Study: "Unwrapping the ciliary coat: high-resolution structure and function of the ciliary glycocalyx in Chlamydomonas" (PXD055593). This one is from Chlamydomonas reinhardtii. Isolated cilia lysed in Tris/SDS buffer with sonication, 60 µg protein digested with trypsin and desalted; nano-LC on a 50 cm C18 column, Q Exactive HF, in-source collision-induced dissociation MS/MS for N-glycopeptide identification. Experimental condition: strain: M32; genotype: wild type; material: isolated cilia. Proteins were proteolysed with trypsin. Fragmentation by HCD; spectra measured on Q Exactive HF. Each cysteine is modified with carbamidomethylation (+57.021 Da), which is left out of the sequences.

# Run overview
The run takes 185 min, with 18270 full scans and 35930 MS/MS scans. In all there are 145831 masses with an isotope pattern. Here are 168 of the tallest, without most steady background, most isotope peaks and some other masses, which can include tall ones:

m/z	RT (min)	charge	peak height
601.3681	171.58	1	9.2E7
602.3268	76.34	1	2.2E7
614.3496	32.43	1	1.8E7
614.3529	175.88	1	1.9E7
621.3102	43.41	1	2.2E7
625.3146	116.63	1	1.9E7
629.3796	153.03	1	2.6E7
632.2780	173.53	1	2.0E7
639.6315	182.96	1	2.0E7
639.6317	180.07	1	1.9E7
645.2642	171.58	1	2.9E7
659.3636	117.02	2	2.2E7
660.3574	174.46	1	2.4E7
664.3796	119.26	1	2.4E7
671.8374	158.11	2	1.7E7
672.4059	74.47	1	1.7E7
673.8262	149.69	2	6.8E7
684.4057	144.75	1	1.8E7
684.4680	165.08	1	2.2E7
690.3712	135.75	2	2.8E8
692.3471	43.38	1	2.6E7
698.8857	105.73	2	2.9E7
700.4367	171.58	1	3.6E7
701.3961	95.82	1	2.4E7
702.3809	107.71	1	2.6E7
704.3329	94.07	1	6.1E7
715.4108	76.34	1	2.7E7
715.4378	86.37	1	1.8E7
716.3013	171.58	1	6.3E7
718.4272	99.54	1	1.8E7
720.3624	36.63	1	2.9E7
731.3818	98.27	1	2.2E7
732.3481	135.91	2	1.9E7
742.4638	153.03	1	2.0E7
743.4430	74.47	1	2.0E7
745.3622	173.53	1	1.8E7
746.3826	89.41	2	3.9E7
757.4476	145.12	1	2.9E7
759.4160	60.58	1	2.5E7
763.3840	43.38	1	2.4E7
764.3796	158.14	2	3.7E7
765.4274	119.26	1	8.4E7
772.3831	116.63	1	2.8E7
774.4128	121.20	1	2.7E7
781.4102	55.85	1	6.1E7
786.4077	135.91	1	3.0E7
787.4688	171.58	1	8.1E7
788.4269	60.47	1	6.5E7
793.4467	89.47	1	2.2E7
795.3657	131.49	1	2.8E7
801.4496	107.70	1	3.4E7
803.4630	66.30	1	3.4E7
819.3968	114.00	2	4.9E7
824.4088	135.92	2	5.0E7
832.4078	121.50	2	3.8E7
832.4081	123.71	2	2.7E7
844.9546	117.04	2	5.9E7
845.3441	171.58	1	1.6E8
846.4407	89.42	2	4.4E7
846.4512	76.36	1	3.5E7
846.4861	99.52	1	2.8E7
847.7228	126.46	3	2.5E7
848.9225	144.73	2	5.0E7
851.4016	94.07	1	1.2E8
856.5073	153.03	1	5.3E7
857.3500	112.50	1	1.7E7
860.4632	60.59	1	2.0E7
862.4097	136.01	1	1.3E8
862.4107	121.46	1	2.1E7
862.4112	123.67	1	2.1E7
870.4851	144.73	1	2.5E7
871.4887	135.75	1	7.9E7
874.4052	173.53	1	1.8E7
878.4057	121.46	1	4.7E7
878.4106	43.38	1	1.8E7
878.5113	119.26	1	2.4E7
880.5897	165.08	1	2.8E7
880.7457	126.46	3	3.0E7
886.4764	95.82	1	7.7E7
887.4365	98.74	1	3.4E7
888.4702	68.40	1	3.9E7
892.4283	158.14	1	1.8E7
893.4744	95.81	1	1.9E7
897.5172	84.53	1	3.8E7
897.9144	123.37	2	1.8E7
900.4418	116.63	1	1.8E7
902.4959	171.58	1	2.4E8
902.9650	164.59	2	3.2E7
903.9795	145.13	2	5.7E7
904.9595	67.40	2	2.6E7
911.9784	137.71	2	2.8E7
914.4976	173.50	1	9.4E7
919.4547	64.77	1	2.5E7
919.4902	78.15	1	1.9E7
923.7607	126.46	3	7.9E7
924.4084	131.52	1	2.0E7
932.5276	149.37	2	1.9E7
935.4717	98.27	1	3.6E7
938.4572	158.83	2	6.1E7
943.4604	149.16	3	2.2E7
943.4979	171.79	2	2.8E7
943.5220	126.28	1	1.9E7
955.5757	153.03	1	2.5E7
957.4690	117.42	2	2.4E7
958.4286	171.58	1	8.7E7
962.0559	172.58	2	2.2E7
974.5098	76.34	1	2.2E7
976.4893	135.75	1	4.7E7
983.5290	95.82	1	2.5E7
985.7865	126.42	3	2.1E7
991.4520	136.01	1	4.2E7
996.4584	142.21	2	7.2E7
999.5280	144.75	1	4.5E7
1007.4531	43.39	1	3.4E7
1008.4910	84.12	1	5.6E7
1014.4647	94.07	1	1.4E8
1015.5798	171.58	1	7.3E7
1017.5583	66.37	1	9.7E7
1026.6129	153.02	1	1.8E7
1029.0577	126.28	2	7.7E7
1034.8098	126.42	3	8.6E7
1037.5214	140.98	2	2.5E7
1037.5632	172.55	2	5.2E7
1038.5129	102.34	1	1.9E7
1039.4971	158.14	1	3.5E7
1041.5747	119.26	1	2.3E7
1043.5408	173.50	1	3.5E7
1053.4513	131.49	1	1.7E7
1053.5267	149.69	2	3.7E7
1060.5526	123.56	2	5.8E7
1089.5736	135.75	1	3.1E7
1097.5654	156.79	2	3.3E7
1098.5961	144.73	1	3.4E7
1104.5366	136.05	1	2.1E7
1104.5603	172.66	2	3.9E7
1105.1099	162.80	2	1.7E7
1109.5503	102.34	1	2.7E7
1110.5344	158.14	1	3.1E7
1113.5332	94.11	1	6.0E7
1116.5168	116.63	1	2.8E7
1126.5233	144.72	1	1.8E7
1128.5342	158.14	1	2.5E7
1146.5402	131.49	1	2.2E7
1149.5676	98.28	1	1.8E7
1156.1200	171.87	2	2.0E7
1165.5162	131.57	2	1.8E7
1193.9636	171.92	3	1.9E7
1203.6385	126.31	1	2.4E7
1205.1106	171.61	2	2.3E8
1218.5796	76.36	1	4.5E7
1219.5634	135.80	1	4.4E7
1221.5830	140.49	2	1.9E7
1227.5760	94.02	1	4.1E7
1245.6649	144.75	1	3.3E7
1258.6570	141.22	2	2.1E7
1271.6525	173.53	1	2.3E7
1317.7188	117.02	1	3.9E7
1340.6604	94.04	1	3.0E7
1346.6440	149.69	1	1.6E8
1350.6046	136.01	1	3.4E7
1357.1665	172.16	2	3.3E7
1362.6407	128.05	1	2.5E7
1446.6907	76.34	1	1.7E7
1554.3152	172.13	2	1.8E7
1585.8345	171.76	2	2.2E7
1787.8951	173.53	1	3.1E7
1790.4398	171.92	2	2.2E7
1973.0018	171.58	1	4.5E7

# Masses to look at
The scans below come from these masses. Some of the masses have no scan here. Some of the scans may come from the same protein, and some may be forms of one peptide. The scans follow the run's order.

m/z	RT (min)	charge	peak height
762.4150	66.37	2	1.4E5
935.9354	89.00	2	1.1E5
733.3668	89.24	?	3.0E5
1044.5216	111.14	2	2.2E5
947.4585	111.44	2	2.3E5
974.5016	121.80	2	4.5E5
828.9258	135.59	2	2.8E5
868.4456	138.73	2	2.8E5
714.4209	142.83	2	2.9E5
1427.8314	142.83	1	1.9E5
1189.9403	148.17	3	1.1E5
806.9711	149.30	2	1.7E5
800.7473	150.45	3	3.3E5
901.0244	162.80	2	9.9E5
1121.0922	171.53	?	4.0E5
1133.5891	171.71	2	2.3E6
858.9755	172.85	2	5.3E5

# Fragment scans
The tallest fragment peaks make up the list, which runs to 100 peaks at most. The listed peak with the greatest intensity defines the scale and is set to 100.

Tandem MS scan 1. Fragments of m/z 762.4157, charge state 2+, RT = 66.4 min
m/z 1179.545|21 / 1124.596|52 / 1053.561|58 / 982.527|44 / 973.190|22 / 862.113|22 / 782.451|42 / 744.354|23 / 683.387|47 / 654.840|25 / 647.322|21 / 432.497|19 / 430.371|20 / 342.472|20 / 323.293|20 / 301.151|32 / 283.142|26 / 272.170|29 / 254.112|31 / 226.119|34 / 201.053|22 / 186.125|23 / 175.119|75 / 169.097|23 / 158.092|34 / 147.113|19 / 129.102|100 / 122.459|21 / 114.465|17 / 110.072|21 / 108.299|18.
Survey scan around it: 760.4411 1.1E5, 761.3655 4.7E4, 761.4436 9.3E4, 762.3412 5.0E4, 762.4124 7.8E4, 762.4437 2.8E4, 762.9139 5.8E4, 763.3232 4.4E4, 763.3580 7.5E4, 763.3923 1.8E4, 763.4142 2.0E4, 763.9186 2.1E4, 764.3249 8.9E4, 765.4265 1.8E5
Peaks accounted for:
| m/z | ion |
|---|---|
| 175.119 | y1 +R |
| 683.387 | y7 |
| 782.451 | y8 +V |
| 982.527 | y10 +AE |
| 1053.561 | y11 +A |
| 1124.596 | y12 +A |
| 186.125 | b2 +GK |
| 301.151 | b3 +D |
| 158.092 | y1-NH3 |
| 169.097 | b2-NH3 |
| 283.142 | b3-H2O |
| 226.119 | internal PAG |
Matches: {"GKDVAAAEVPAGPVSR": 0.99}
From: Uncharacterized protein (CHLRE_01g025400v5, A0A2K3E6E5)

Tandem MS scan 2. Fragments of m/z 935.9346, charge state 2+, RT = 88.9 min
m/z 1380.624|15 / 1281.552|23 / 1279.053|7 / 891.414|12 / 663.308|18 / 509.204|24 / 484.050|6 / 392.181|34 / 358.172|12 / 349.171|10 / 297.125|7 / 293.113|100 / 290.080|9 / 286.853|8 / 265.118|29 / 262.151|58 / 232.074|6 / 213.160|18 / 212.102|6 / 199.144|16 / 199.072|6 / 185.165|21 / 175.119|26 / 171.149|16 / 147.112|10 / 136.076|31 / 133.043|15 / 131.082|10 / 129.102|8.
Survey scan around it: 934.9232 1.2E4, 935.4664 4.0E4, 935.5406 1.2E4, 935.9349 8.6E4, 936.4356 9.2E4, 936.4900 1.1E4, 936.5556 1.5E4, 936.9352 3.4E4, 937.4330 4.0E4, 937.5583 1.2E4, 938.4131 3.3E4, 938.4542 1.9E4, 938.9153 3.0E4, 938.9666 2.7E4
Peaks accounted for:
| m/z | ion |
|---|---|
| 175.119 | y1 +R |
| 262.151 | y2 +S |
| 663.308 | y7 |
| 891.414 | y9 +VE |
| 1281.552 | y13 |
| 1380.624 | y14 +V |
| 293.113 | b2 +YE |
| 392.181 | b3 +V |
| 265.118 | a2 |
| 171.149 | internal VV-CO |
| 199.144 | internal VV |
| 136.076 | imm(Y) |
Matches: {"YEVVVSTSDVEGAGTDSR": 0.90}
From: PLAT domain-containing protein (CHLRE_03g166800v5, A0A2K3DWS6)

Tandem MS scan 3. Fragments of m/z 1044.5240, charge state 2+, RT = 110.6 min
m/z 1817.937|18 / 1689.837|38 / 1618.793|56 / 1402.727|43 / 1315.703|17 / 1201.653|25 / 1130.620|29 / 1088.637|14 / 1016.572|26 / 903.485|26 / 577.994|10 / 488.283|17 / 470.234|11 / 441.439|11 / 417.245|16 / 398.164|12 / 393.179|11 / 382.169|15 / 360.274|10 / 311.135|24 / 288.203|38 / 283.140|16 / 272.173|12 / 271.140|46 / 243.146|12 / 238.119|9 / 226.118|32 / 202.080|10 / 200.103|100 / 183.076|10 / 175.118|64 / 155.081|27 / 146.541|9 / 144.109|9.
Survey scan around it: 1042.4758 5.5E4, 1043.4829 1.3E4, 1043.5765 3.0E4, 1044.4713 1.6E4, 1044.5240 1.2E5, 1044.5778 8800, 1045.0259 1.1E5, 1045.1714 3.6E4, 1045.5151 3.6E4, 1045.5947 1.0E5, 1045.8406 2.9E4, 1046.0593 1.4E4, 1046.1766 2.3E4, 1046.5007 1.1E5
Peaks accounted for:
| m/z | ion |
|---|---|
| 175.118 | y1 +R |
| 288.203 | y2 +L |
| 417.245 | y3 +E |
| 488.283 | y4 +A |
| 903.485 | y8 |
| 1016.572 | y9 +L |
| 1130.620 | y10 +N |
| 1201.653 | y11 +A |
| 1315.703 | y12 +N |
| 1402.727 | y13 +S |
| 1618.793 | y15 +SE |
| 1689.837 | y16 +A |
| 200.103 | b3 +GAA |
| 271.140 | b4 +A |
| 470.234 | b6 +QA |
| 382.169 | b5-NH3 |
| 243.146 | a4 |
| 202.080 | internal SN |
Matches: {"GAAAQASESNANLSSQLAELR": 0.99}
From: PLAT domain-containing protein (CHLRE_03g166800v5, A0A2K3DWS6)

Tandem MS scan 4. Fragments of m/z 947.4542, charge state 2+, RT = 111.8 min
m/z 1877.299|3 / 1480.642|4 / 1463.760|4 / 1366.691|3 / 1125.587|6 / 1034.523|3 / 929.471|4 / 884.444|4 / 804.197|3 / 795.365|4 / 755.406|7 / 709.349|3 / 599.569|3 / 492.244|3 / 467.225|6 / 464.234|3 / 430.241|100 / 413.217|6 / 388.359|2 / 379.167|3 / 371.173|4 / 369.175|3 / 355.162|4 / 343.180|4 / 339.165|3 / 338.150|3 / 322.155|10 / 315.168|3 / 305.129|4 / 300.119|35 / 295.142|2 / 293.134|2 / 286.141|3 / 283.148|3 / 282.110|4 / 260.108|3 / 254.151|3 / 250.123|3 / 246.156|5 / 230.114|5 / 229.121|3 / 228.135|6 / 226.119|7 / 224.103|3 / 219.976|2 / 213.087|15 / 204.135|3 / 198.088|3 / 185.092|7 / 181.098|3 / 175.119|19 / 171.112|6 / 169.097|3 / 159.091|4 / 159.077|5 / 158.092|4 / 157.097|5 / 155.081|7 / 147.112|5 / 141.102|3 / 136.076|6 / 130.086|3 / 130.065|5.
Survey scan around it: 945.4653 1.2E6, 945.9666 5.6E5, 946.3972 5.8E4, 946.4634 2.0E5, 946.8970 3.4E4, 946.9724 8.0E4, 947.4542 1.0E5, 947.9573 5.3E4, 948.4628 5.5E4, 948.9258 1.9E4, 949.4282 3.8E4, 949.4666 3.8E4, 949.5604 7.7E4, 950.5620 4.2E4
Peaks accounted for:
| m/z | ion |
|---|---|
| 175.119 | y1 +R |
| 430.241 | y4 +PGT |
| 755.406 | y7 +PLD |
| 884.444 | y8 +E |
| 1125.587 | y11 +GAI |
| 1366.691 | y14 +GPS |
| 1463.760 | y15 +P |
| 185.092 | b2 +SP |
| 300.119 | b3 +D |
| 158.092 | y1-NH3 |
| 413.217 | y4-NH3 |
| 282.110 | b3-H2O |
| 157.097 | a2 |
| 155.081 | internal PG |
| 159.077 | internal GT |
| 213.087 | internal PD |
| 339.165 | internal PGPS |
| 467.225 | internal PGPSGA |
Matches: {"SPDMPGPSGAIEPLDPGTR": 0.99}
From: Uncharacterized protein (CHLRE_01g025400v5, A0A2K3E6E5)

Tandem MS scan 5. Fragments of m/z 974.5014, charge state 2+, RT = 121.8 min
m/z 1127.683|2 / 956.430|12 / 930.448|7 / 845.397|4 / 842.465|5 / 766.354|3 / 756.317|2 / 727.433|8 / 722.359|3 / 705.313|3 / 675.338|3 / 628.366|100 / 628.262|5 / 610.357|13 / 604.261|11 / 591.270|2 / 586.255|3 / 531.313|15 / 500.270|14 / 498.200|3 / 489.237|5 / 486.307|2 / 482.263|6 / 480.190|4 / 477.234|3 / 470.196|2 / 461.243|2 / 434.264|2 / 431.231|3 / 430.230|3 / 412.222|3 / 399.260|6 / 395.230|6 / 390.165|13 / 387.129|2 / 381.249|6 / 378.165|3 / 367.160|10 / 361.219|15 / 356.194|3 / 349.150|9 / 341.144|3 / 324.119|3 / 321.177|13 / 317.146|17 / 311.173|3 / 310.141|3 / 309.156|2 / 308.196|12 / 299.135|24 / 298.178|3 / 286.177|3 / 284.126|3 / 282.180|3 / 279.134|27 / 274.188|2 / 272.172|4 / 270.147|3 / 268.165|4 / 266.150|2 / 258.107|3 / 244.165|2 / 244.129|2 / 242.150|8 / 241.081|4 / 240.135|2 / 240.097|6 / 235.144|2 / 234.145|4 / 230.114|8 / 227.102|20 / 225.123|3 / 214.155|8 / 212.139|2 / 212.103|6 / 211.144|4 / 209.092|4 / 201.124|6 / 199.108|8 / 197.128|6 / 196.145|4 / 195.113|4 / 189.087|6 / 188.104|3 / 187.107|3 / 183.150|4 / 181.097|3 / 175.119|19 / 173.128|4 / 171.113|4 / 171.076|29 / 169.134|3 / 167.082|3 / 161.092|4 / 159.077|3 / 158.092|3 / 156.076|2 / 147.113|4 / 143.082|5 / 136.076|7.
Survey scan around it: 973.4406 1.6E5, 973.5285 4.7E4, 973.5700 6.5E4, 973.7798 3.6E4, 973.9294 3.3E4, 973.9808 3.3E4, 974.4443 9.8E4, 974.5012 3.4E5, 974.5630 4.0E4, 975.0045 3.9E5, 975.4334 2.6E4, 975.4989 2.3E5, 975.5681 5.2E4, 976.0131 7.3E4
Peaks accounted for:
| m/z | ion |
|---|---|
| 147.113 | y1 +K |
| 234.145 | y2 +S |
| 321.177 | y3 +S |
| 434.264 | y4 +L |
| 531.313 | y5 +P |
| 628.366 | y6 +P |
| 727.433 | y7 +V |
| 842.465 | y8 +D |
| 189.087 | b2 +ST |
| 317.146 | b3 +Q |
| 430.230 | b4 +L |
| 610.357 | y6-H2O |
| 171.076 | b2-H2O |
| 299.135 | b3-H2O |
| 412.222 | b4-H2O |
| 161.092 | a2 |
| 298.178 | internal PLS |
| 308.196 | internal PPL |
| 378.165 | internal YVD |
| 390.165 | internal PEY |
| 395.230 | internal PPLS |
| 477.234 | internal YVDV |
| 482.263 | internal PPLSS |
| 489.237 | internal PEYV |
| 604.261 | internal PEYVD |
| 136.076 | imm(Y) |
Matches: {"STQLSTPEYVDVPPLSSK": 0.99}
From: Uncharacterized protein (CHLRE_01g025400v5, A0A2K3E6E5)

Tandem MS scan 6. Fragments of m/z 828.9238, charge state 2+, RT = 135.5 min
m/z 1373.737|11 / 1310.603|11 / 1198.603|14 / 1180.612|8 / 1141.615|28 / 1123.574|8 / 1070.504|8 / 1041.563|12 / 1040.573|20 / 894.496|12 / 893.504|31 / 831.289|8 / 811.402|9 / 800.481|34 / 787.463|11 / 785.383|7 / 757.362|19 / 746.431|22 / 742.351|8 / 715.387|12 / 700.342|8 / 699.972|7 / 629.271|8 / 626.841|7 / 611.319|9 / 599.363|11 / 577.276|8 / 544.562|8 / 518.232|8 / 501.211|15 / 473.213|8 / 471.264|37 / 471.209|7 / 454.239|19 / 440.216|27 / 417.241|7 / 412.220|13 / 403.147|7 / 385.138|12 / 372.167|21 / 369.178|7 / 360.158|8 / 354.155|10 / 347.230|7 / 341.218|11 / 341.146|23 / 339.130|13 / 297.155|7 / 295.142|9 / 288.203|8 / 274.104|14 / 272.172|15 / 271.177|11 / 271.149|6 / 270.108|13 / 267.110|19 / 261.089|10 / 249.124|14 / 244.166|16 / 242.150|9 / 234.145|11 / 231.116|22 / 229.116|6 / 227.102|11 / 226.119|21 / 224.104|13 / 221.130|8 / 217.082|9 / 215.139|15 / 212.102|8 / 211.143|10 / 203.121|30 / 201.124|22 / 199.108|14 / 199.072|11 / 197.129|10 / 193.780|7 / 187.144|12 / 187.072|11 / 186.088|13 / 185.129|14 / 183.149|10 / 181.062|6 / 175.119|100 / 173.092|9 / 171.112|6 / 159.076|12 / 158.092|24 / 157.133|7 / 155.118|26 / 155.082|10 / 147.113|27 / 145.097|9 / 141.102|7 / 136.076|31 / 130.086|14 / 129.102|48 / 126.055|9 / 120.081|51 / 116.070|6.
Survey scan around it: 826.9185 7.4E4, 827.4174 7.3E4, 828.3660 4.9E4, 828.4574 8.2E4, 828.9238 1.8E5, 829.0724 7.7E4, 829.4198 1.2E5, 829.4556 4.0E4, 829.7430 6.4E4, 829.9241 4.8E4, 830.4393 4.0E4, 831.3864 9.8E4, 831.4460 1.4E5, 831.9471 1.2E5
Peaks accounted for:
| m/z | ion |
|---|---|
| 175.119 | y1 +R |
| 471.264 | y4 +PQA |
| 599.363 | y5 +K |
| 746.431 | y6 +F |
| 893.504 | y7 +F |
| 1040.573 | y8 +F |
| 1141.615 | y9 +T |
| 217.082 | b2 +ES |
| 403.147 | b4 +AD |
| 158.092 | y1-NH3 |
| 454.239 | y4-NH3 |
| 199.072 | b2-H2O |
| 270.108 | b3-H2O |
| 385.138 | b4-H2O |
| 274.104 | internal SAD |
| 297.155 | internal PQA |
| 120.081 | imm(F) |
Matches: {"ESADLTFFFKPQAR": 0.99}
From: Uncharacterized protein (CHLRE_01g025400v5, A0A2K3E6E5)

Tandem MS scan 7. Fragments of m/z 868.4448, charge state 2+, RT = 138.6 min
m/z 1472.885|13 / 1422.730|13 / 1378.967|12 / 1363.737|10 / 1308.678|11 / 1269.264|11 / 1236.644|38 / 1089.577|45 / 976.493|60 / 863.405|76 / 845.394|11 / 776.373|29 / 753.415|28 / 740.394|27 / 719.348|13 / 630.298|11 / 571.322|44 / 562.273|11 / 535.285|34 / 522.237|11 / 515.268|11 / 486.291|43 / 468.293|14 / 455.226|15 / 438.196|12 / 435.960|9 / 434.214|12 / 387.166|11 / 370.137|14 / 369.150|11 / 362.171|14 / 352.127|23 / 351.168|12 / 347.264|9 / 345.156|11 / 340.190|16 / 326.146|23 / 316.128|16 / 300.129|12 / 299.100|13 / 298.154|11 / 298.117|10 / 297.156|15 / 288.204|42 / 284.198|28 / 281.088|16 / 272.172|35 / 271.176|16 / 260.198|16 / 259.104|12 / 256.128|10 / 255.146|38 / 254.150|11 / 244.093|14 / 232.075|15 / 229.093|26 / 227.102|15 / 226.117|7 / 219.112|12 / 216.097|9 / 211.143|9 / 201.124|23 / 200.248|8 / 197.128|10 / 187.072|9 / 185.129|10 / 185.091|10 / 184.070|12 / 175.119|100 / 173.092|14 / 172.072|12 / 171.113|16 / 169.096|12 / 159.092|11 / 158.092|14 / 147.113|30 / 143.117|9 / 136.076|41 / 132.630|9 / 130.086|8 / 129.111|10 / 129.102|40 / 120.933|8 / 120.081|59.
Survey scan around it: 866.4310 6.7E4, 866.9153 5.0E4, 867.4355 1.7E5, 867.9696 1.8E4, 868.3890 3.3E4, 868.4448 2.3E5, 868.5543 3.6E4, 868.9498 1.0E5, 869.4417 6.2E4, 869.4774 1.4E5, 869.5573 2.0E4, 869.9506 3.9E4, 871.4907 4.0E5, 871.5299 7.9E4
Peaks accounted for:
| m/z | ion |
|---|---|
| 175.119 | y1 +R |
| 288.204 | y2 +L |
| 719.348 | y7 |
| 776.373 | y8 +G |
| 863.405 | y9 +S |
| 976.493 | y10 +L |
| 1089.577 | y11 +L |
| 1236.644 | y12 +F |
| 201.124 | b2 +LS |
| 158.092 | y1-NH3 |
| 271.176 | y2-NH3 |
| 845.394 | y9-H2O |
| 297.156 | b3-H2O |
| 229.093 | internal NGG |
| 244.093 | internal GGE |
| 259.104 | internal SNG |
| 300.129 | internal NGGA |
| 316.128 | internal SNGG |
| 120.081 | imm(F) |
Matches: {"LSNGGAFLLSGGMGGELR": 0.99}
From: Uncharacterized protein (CHLRE_17g728650v5, A0A2K3CQT7)

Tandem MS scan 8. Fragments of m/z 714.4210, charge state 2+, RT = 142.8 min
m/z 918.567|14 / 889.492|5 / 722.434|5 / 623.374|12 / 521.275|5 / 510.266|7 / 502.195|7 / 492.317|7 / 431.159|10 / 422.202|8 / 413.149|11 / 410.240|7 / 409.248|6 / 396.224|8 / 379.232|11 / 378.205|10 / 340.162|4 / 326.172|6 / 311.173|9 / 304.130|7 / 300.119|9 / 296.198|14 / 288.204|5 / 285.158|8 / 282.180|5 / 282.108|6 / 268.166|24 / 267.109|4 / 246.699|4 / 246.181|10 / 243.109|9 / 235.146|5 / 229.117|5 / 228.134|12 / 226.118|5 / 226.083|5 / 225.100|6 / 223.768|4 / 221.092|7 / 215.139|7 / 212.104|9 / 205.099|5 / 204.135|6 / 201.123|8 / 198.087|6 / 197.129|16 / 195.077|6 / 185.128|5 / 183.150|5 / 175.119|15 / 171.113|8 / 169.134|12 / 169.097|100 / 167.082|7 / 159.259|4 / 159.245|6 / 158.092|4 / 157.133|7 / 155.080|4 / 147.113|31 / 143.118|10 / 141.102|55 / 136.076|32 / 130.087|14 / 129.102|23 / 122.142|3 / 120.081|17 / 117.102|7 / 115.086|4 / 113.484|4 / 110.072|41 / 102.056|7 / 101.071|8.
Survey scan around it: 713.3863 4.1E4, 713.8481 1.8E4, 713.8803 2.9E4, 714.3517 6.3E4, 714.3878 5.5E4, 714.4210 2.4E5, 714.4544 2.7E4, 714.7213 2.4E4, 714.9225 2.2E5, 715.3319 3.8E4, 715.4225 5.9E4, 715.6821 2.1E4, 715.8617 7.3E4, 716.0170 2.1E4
Peaks accounted for:
| m/z | ion |
|---|---|
| 147.113 | y1 +K |
| 246.181 | y2 +V |
| 409.248 | y3 +Y |
| 623.374 | y5 +TL |
| 918.567 | y8 +PVV |
| 169.097 | b2 +PA |
| 268.166 | b3 +V |
| 396.224 | b4 +Q |
| 510.266 | b5 +N |
| 129.102 | y1-H2O |
| 130.087 | y1-NH3 |
| 141.102 | a2 |
| 143.118 | internal AV-CO |
| 169.134 | internal PV-CO |
| 171.113 | internal AV |
| 197.129 | internal PV |
| 201.123 | internal VT |
| 212.104 | internal NP |
| 215.139 | internal TL |
| 228.134 | internal VQ |
| 243.109 | internal QN |
| 296.198 | internal PVV |
| 311.173 | internal NPV |
| 340.162 | internal QNP |
| 378.205 | internal TLY |
| 410.240 | internal NPVV |
| 101.071 | imm(Q) |
| 136.076 | imm(Y) |
Matches: {"PAVQNPVVTLYVK": 0.99}
From: Importin subunit alpha (CHLRE_02g094350v5, A0A2K3E1G3)

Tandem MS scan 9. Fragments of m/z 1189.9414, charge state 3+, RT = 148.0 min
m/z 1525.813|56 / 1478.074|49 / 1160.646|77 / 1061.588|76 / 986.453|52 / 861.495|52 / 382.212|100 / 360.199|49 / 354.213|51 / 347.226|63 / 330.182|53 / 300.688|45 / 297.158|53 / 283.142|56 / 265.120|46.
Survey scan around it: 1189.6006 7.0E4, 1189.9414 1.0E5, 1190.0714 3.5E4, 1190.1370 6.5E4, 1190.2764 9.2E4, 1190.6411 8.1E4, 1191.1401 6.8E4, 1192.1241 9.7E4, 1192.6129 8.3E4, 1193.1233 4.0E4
Peaks accounted for:
| m/z | ion |
|---|---|
| 347.226 | y3 +TVK |
| 861.495 | y9 |
| 1061.588 | y11 +EA |
| 1160.646 | y12 +V |
| 330.182 | b3-H2O |
| 283.142 | internal PAGG |
| 382.212 | internal PAGGV |
Matches: {"FTVTQPDGNTADASGLYTVSPAGGVVEAGATATITVK isolated at M+1": 0.55}
From: Uncharacterized protein (CHLRE_01g025400v5, A0A2K3E6E5), if the peptide is right

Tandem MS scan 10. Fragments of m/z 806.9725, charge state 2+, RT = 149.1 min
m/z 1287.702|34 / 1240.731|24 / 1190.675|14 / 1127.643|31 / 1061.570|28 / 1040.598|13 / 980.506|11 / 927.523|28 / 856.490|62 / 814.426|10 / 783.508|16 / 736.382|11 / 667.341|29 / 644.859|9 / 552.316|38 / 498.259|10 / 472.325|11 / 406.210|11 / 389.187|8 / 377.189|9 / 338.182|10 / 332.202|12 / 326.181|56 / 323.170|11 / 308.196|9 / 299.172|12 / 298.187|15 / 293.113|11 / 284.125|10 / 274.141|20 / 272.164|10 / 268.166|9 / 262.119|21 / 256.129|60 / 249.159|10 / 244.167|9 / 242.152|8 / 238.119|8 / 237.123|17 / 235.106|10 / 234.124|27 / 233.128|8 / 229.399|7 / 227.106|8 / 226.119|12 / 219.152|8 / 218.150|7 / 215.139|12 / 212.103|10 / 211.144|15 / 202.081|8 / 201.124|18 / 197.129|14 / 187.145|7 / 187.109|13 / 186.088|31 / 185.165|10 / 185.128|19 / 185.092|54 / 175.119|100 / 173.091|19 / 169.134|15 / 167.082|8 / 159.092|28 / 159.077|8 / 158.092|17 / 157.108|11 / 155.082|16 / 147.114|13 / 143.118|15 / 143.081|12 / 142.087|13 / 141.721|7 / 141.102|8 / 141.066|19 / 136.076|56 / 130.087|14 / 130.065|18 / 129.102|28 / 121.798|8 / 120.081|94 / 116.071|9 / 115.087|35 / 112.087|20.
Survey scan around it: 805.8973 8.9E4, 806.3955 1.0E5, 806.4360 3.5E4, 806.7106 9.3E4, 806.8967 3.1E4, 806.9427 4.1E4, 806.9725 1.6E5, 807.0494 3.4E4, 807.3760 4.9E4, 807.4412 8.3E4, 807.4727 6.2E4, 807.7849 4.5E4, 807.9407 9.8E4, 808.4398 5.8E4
Peaks accounted for:
| m/z | ion |
|---|---|
| 175.119 | y1 +R |
| 472.325 | y4 +LLA |
| 856.490 | y8 |
| 927.523 | y9 +A |
| 1040.598 | y10 +L |
| 1127.643 | y11 +S |
| 1240.731 | y12 +L |
| 274.141 | b3 +TTA |
| 157.108 | y1-H2O |
| 158.092 | y1-NH3 |
| 185.092 | b2-H2O |
| 256.129 | b3-H2O |
| 498.259 | internal PSAEL |
| 112.087 | imm(R-NH3) |
Matches: {"TTAVLSLAPSAELLAR": 0.99}
From: Uncharacterized protein (CHLRE_01g025400v5, A0A2K3E6E5)

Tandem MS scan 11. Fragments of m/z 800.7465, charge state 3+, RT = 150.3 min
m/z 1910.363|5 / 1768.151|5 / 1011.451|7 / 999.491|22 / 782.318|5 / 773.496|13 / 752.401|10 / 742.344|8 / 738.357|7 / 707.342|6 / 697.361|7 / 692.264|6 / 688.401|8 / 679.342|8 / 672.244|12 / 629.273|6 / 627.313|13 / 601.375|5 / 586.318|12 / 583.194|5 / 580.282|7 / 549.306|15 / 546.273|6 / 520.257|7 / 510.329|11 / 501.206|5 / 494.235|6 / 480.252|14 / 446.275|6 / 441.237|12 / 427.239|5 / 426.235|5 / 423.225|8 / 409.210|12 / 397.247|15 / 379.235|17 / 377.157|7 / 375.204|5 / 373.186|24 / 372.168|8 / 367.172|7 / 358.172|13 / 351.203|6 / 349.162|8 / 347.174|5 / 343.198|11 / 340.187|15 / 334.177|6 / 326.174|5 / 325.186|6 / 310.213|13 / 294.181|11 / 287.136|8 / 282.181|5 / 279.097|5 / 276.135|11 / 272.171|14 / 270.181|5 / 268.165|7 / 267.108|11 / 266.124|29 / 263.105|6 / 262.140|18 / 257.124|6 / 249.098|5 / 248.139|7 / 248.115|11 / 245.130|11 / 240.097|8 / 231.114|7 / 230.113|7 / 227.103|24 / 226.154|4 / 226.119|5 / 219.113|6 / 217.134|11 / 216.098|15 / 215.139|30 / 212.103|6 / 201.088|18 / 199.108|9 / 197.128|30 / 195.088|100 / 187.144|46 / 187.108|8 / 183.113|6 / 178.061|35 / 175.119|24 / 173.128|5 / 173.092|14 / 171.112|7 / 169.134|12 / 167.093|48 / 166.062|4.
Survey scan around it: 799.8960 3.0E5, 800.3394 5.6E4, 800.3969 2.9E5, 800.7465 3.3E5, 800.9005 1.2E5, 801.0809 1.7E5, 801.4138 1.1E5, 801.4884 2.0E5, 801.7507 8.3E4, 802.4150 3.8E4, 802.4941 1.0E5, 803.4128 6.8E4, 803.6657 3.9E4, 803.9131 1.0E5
Peaks accounted for:
| m/z | ion |
|---|---|
| 262.140 | y2 +DK |
| 409.210 | y3 +F |
| 627.313 | y5 +FA |
| 999.491 | y8 +PFQ |
| 195.088 | b2 +GH |
| 266.124 | b3 +A |
| 367.172 | b4 +T |
| 480.252 | b5 +L |
| 248.115 | b3-H2O |
| 349.162 | b4-H2O |
| 167.093 | a2 |
| 347.174 | internal QFA |
| 373.186 | internal PFQ |
| 494.235 | internal NEHL |
| 520.257 | internal PFQF |
| 738.357 | internal PFQFAF |
Matches: {"GHATLTLVNNEHLPFQFAFDK isolated at M+1": 0.75, "GHATLTLVNN[Deamidated]EHLPFQFAFDK": 0.10, "GHATLTLVN[Deamidated]NEHLPFQFAFDK": 0.05}
Deamidation and a 13C precursor both add about 1 Da.
From: Uncharacterized protein (CHLRE_01g025400v5, A0A2K3E6E5)

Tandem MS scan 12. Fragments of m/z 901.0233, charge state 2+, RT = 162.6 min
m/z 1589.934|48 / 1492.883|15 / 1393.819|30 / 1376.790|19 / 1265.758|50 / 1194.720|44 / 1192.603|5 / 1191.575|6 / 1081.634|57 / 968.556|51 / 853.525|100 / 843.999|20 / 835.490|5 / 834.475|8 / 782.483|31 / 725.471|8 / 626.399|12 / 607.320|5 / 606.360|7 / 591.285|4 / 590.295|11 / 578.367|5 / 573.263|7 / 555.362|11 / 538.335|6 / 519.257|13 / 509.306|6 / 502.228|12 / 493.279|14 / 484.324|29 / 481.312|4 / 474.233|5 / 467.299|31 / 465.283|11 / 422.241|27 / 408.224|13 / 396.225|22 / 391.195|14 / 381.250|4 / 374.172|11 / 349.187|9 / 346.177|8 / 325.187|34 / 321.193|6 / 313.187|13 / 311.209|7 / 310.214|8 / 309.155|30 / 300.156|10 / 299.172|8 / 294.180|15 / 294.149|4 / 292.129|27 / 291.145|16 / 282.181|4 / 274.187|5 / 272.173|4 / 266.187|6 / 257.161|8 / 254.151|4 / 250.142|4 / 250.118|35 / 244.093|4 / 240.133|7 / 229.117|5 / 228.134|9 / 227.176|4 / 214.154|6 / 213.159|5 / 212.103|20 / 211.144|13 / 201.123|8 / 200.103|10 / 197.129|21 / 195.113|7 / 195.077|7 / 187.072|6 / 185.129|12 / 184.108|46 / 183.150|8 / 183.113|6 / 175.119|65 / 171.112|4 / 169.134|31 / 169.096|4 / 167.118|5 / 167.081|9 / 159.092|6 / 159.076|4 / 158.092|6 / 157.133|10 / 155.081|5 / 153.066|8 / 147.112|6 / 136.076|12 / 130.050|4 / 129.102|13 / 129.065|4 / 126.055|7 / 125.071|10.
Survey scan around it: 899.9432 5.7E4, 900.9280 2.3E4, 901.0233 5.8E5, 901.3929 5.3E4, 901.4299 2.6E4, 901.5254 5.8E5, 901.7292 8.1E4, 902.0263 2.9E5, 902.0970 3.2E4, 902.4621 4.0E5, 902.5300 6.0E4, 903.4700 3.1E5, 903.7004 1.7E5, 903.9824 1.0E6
Peaks accounted for:
| m/z | ion |
|---|---|
| 175.119 | y1 +R |
| 274.187 | y2 +V |
| 484.324 | y4 +PL |
| 555.362 | y5 +A |
| 626.399 | y6 +A |
| 725.471 | y7 +V |
| 782.483 | y8 +G |
| 853.525 | y9 +A |
| 968.556 | y10 +D |
| 1081.634 | y11 +L |
| 1194.720 | y12 +L |
| 1265.758 | y13 +A |
| 1393.819 | y14 +Q |
| 1492.883 | y15 +V |
| 1589.934 | y16 +P |
| 843.999 | y17^2+ +P |
| 212.103 | b2 +NP |
| 309.155 | b3 +P |
| 408.224 | b4 +V |
| 607.320 | b6 +QA |
| 158.092 | y1-NH3 |
| 257.161 | y2-NH3 |
| 467.299 | y4-NH3 |
| 538.335 | y5-NH3 |
| 1376.790 | y14-NH3 |
| 835.490 | y17-NH3^2+ |
| 195.077 | b2-NH3 |
| 291.145 | b3-H2O |
| 292.129 | b3-NH3 |
| 391.195 | b4-NH3 |
| 519.257 | b5-NH3 |
| 590.295 | b6-NH3 |
| 184.108 | a2 |
| 129.065 | internal AG |
| 157.133 | internal AL-CO |
| 159.076 | internal DA-CO |
| 167.118 | internal PP-CO |
| 169.096 | internal AP |
| 169.134 | internal PV-CO |
| 171.112 | internal VA |
| 183.150 | internal PL-CO |
| 185.129 | internal AL |
| 187.072 | internal DA |
| 195.113 | internal PP |
| 197.129 | internal PV |
| 200.103 | internal QA |
| 201.123 | internal LD-CO |
| 211.144 | internal PL |
| 213.159 | internal LV |
| 227.176 | internal LL |
| 228.134 | internal VQ |
| 229.117 | internal LD |
| 240.133 | internal AAP |
| 244.093 | internal DAG |
| 282.181 | internal APL |
| 294.180 | internal PPV |
| 299.172 | internal VQA |
| 300.156 | internal LDA |
| 310.214 | internal PLV |
| 313.187 | internal QAL |
| 325.187 | internal PVQ |
| 381.250 | internal APLV |
| 396.225 | internal PVQA |
| 422.241 | internal PPVQ |
| 493.279 | internal PPVQA |
| 509.306 | internal PVQAL |
| 606.360 | internal PPVQAL |
Matches: {"NPPVQALLDAGVAAPLVR": 0.99}
From: Importin subunit alpha (CHLRE_02g094350v5, A0A2K3E1G3)

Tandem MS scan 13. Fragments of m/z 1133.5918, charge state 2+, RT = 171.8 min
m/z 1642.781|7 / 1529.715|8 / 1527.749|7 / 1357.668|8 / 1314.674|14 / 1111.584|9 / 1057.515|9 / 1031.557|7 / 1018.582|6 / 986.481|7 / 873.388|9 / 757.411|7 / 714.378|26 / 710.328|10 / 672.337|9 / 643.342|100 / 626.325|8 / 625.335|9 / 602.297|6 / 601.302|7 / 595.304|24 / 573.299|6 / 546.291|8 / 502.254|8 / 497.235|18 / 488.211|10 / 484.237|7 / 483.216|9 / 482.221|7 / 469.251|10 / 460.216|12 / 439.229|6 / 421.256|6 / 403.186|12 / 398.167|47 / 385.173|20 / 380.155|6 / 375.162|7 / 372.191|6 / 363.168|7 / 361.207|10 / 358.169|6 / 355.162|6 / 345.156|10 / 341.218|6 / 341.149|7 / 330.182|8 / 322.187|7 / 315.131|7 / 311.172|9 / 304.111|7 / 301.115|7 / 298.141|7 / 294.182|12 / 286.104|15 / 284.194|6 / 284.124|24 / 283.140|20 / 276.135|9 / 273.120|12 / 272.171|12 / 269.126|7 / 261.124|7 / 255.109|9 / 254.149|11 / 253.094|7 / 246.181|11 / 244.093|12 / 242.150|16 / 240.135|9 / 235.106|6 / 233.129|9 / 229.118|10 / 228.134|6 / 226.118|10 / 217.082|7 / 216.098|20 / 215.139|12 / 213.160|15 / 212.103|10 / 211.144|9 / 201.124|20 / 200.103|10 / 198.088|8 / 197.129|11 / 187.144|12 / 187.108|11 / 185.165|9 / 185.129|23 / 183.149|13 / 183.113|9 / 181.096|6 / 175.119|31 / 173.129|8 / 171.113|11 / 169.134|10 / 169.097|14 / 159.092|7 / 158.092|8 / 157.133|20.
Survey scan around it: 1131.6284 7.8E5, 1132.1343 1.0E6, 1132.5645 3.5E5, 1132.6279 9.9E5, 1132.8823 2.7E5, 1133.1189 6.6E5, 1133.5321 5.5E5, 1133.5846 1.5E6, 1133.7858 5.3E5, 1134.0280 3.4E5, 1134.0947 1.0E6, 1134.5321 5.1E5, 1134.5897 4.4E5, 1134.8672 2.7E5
Peaks accounted for:
| m/z | ion |
|---|---|
| 246.181 | y2 +VK |
| 361.207 | y3 +D |
| 546.291 | y5 +GQ |
| 643.342 | y6 +P |
| 714.378 | y7 +A |
| 1031.557 | y10 +GFL |
| 1314.674 | y13 +PAD |
| 185.129 | b2 +AL |
| 242.150 | b3 +G |
| 625.335 | y6-H2O |
| 311.172 | b4-H2O |
| 439.229 | b5-H2O |
| 157.133 | a2 |
| 226.118 | internal APG |
| 244.093 | internal ADG |
| 255.109 | internal GSQ-H2O |
| 273.120 | internal GSQ |
| 283.140 | internal PGQ |
| 284.124 | internal PAD |
| 301.115 | internal GQD |
| 341.149 | internal PADG |
| 345.156 | internal SQF-H2O |
| 363.168 | internal SQF |
| 398.167 | internal PGQD |
| 497.235 | internal PGQDV |
| 601.302 | internal PADGFL |
Matches: {"ALGSQFSIFPADGFLAPGQDVK isolated at M+1": 0.90}
From: Uncharacterized protein (CHLRE_01g025400v5, A0A2K3E6E5)

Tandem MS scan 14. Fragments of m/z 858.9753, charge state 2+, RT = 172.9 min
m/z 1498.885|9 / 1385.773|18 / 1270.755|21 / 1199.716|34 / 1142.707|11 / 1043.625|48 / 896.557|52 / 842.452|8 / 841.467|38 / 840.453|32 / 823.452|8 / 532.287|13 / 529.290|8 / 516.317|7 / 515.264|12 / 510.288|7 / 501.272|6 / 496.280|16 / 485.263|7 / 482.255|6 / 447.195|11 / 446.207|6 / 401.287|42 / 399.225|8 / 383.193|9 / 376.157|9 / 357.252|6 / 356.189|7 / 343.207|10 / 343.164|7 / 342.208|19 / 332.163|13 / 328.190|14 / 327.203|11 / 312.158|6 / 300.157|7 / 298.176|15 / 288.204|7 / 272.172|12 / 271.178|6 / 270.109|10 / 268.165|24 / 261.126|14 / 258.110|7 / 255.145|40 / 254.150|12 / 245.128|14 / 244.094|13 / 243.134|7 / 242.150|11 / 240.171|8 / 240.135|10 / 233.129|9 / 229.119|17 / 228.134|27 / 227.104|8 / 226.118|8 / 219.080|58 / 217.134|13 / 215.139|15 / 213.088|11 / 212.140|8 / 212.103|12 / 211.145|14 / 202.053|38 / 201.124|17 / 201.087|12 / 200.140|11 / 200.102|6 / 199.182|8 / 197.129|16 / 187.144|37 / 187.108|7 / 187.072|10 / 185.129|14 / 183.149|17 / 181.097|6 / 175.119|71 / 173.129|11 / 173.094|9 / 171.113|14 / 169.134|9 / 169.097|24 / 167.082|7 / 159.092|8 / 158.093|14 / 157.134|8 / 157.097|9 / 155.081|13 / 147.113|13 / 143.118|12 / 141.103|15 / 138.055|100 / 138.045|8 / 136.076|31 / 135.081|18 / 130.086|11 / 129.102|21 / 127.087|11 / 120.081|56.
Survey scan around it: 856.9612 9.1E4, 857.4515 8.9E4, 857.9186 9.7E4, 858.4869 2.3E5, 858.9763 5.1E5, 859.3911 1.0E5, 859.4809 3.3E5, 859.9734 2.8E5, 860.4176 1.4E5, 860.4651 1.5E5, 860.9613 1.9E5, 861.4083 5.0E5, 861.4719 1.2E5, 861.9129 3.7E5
Peaks accounted for:
| m/z | ion |
|---|---|
| 175.119 | y1 +R |
| 288.204 | y2 +L |
| 401.287 | y3 +L |
| 516.317 | y4 +D |
| 896.557 | y8 |
| 1043.625 | y9 +F |
| 1142.707 | y10 +V |
| 1199.716 | y11 +G |
| 1270.755 | y12 +A |
| 1385.773 | y13 +D |
| 1498.885 | y14 +L |
| 823.452 | y15^2+ +M[Oxidation] |
| 219.080 | b2 +AM[Oxidation] |
| 332.163 | b3 +L |
| 447.195 | b4 +D |
| 158.093 | y1-NH3 |
| 271.178 | y2-NH3 |
| 155.081 | b2-CH4SO |
| 268.165 | b3-CH4SO |
| 383.193 | b4-CH4SO |
| 228.134 | internal AGV |
| 244.094 | internal DAG |
| 300.157 | internal LDA |
| 343.164 | internal DAGV |
| 376.157 | internal M[Oxidation]LD |
| 399.225 | internal AVID |
| 496.280 | internal PAVID |
| 120.081 | imm(F) |
Matches: {"AM[Oxidation]LDAGVFPAVIDLLR": 0.99}
From: Importin subunit alpha (CHLRE_02g094350v5, A0A2K3E1G3)

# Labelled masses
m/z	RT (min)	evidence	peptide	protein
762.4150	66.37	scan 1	GKDVAAAEVPAGPVSR	Uncharacterized protein (A0A2K3E6E5)
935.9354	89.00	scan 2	YEVVVSTSDVEGAGTDSR	PLAT domain-containing protein (A0A2K3DWS6)
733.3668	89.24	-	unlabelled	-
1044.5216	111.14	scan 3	GAAAQASESNANLSSQLAELR	PLAT domain-containing protein (A0A2K3DWS6)
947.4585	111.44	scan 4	SPDMPGPSGAIEPLDPGTR	Uncharacterized protein (A0A2K3E6E5)
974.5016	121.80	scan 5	STQLSTPEYVDVPPLSSK	Uncharacterized protein (A0A2K3E6E5)
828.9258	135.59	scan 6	ESADLTFFFKPQAR	Uncharacterized protein (A0A2K3E6E5)
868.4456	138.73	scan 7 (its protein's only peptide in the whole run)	LSNGGAFLLSGGMGGELR	Uncharacterized protein (A0A2K3CQT7) (rests on one peptide)
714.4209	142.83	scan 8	PAVQNPVVTLYVK	Importin subunit alpha (A0A2K3E1G3)
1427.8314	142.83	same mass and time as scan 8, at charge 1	PAVQNPVVTLYVK	Importin subunit alpha (A0A2K3E1G3)
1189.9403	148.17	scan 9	FTVTQPDGNTADASGLYTVSPAGGVVEAGATATITVK isolated at M+1 (uncertain)	Uncharacterized protein (A0A2K3E6E5), if the peptide is right
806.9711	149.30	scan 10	TTAVLSLAPSAELLAR	Uncharacterized protein (A0A2K3E6E5)
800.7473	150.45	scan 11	GHATLTLVNNEHLPFQFAFDK isolated at M+1 (uncertain)	Uncharacterized protein (A0A2K3E6E5)
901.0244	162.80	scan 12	NPPVQALLDAGVAAPLVR	Importin subunit alpha (A0A2K3E1G3)
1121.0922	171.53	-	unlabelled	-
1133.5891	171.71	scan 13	ALGSQFSIFPADGFLAPGQDVK isolated at M+1	Uncharacterized protein (A0A2K3E6E5)
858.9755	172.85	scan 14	AM[Oxidation]LDAGVFPAVIDLLR	Importin subunit alpha (A0A2K3E1G3)

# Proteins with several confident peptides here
- Scans 1, 4, 5, 6, 10, 11 and 13: 7 peptides of Uncharacterized protein (CHLRE_01g025400v5, A0A2K3E6E5). These scans cover residues 3751-3769, 3887-3907, 4240-4255, 4274-4287, 4358-4379, 4562-4579 and 4892-4907 of its 4929 residues. Scan 9 may belong here too.
- Scans 2 and 3: 2 peptides of PLAT domain-containing protein (CHLRE_03g166800v5, A0A2K3DWS6). These scans cover residues 703-720 and 1194-1214 of its 1904 residues.
- Scans 8, 12 and 14: 3 peptides of Importin subunit alpha (CHLRE_02g094350v5, A0A2K3E1G3). These scans cover residues 263-280, 566-581 and 675-687 of its 721 residues.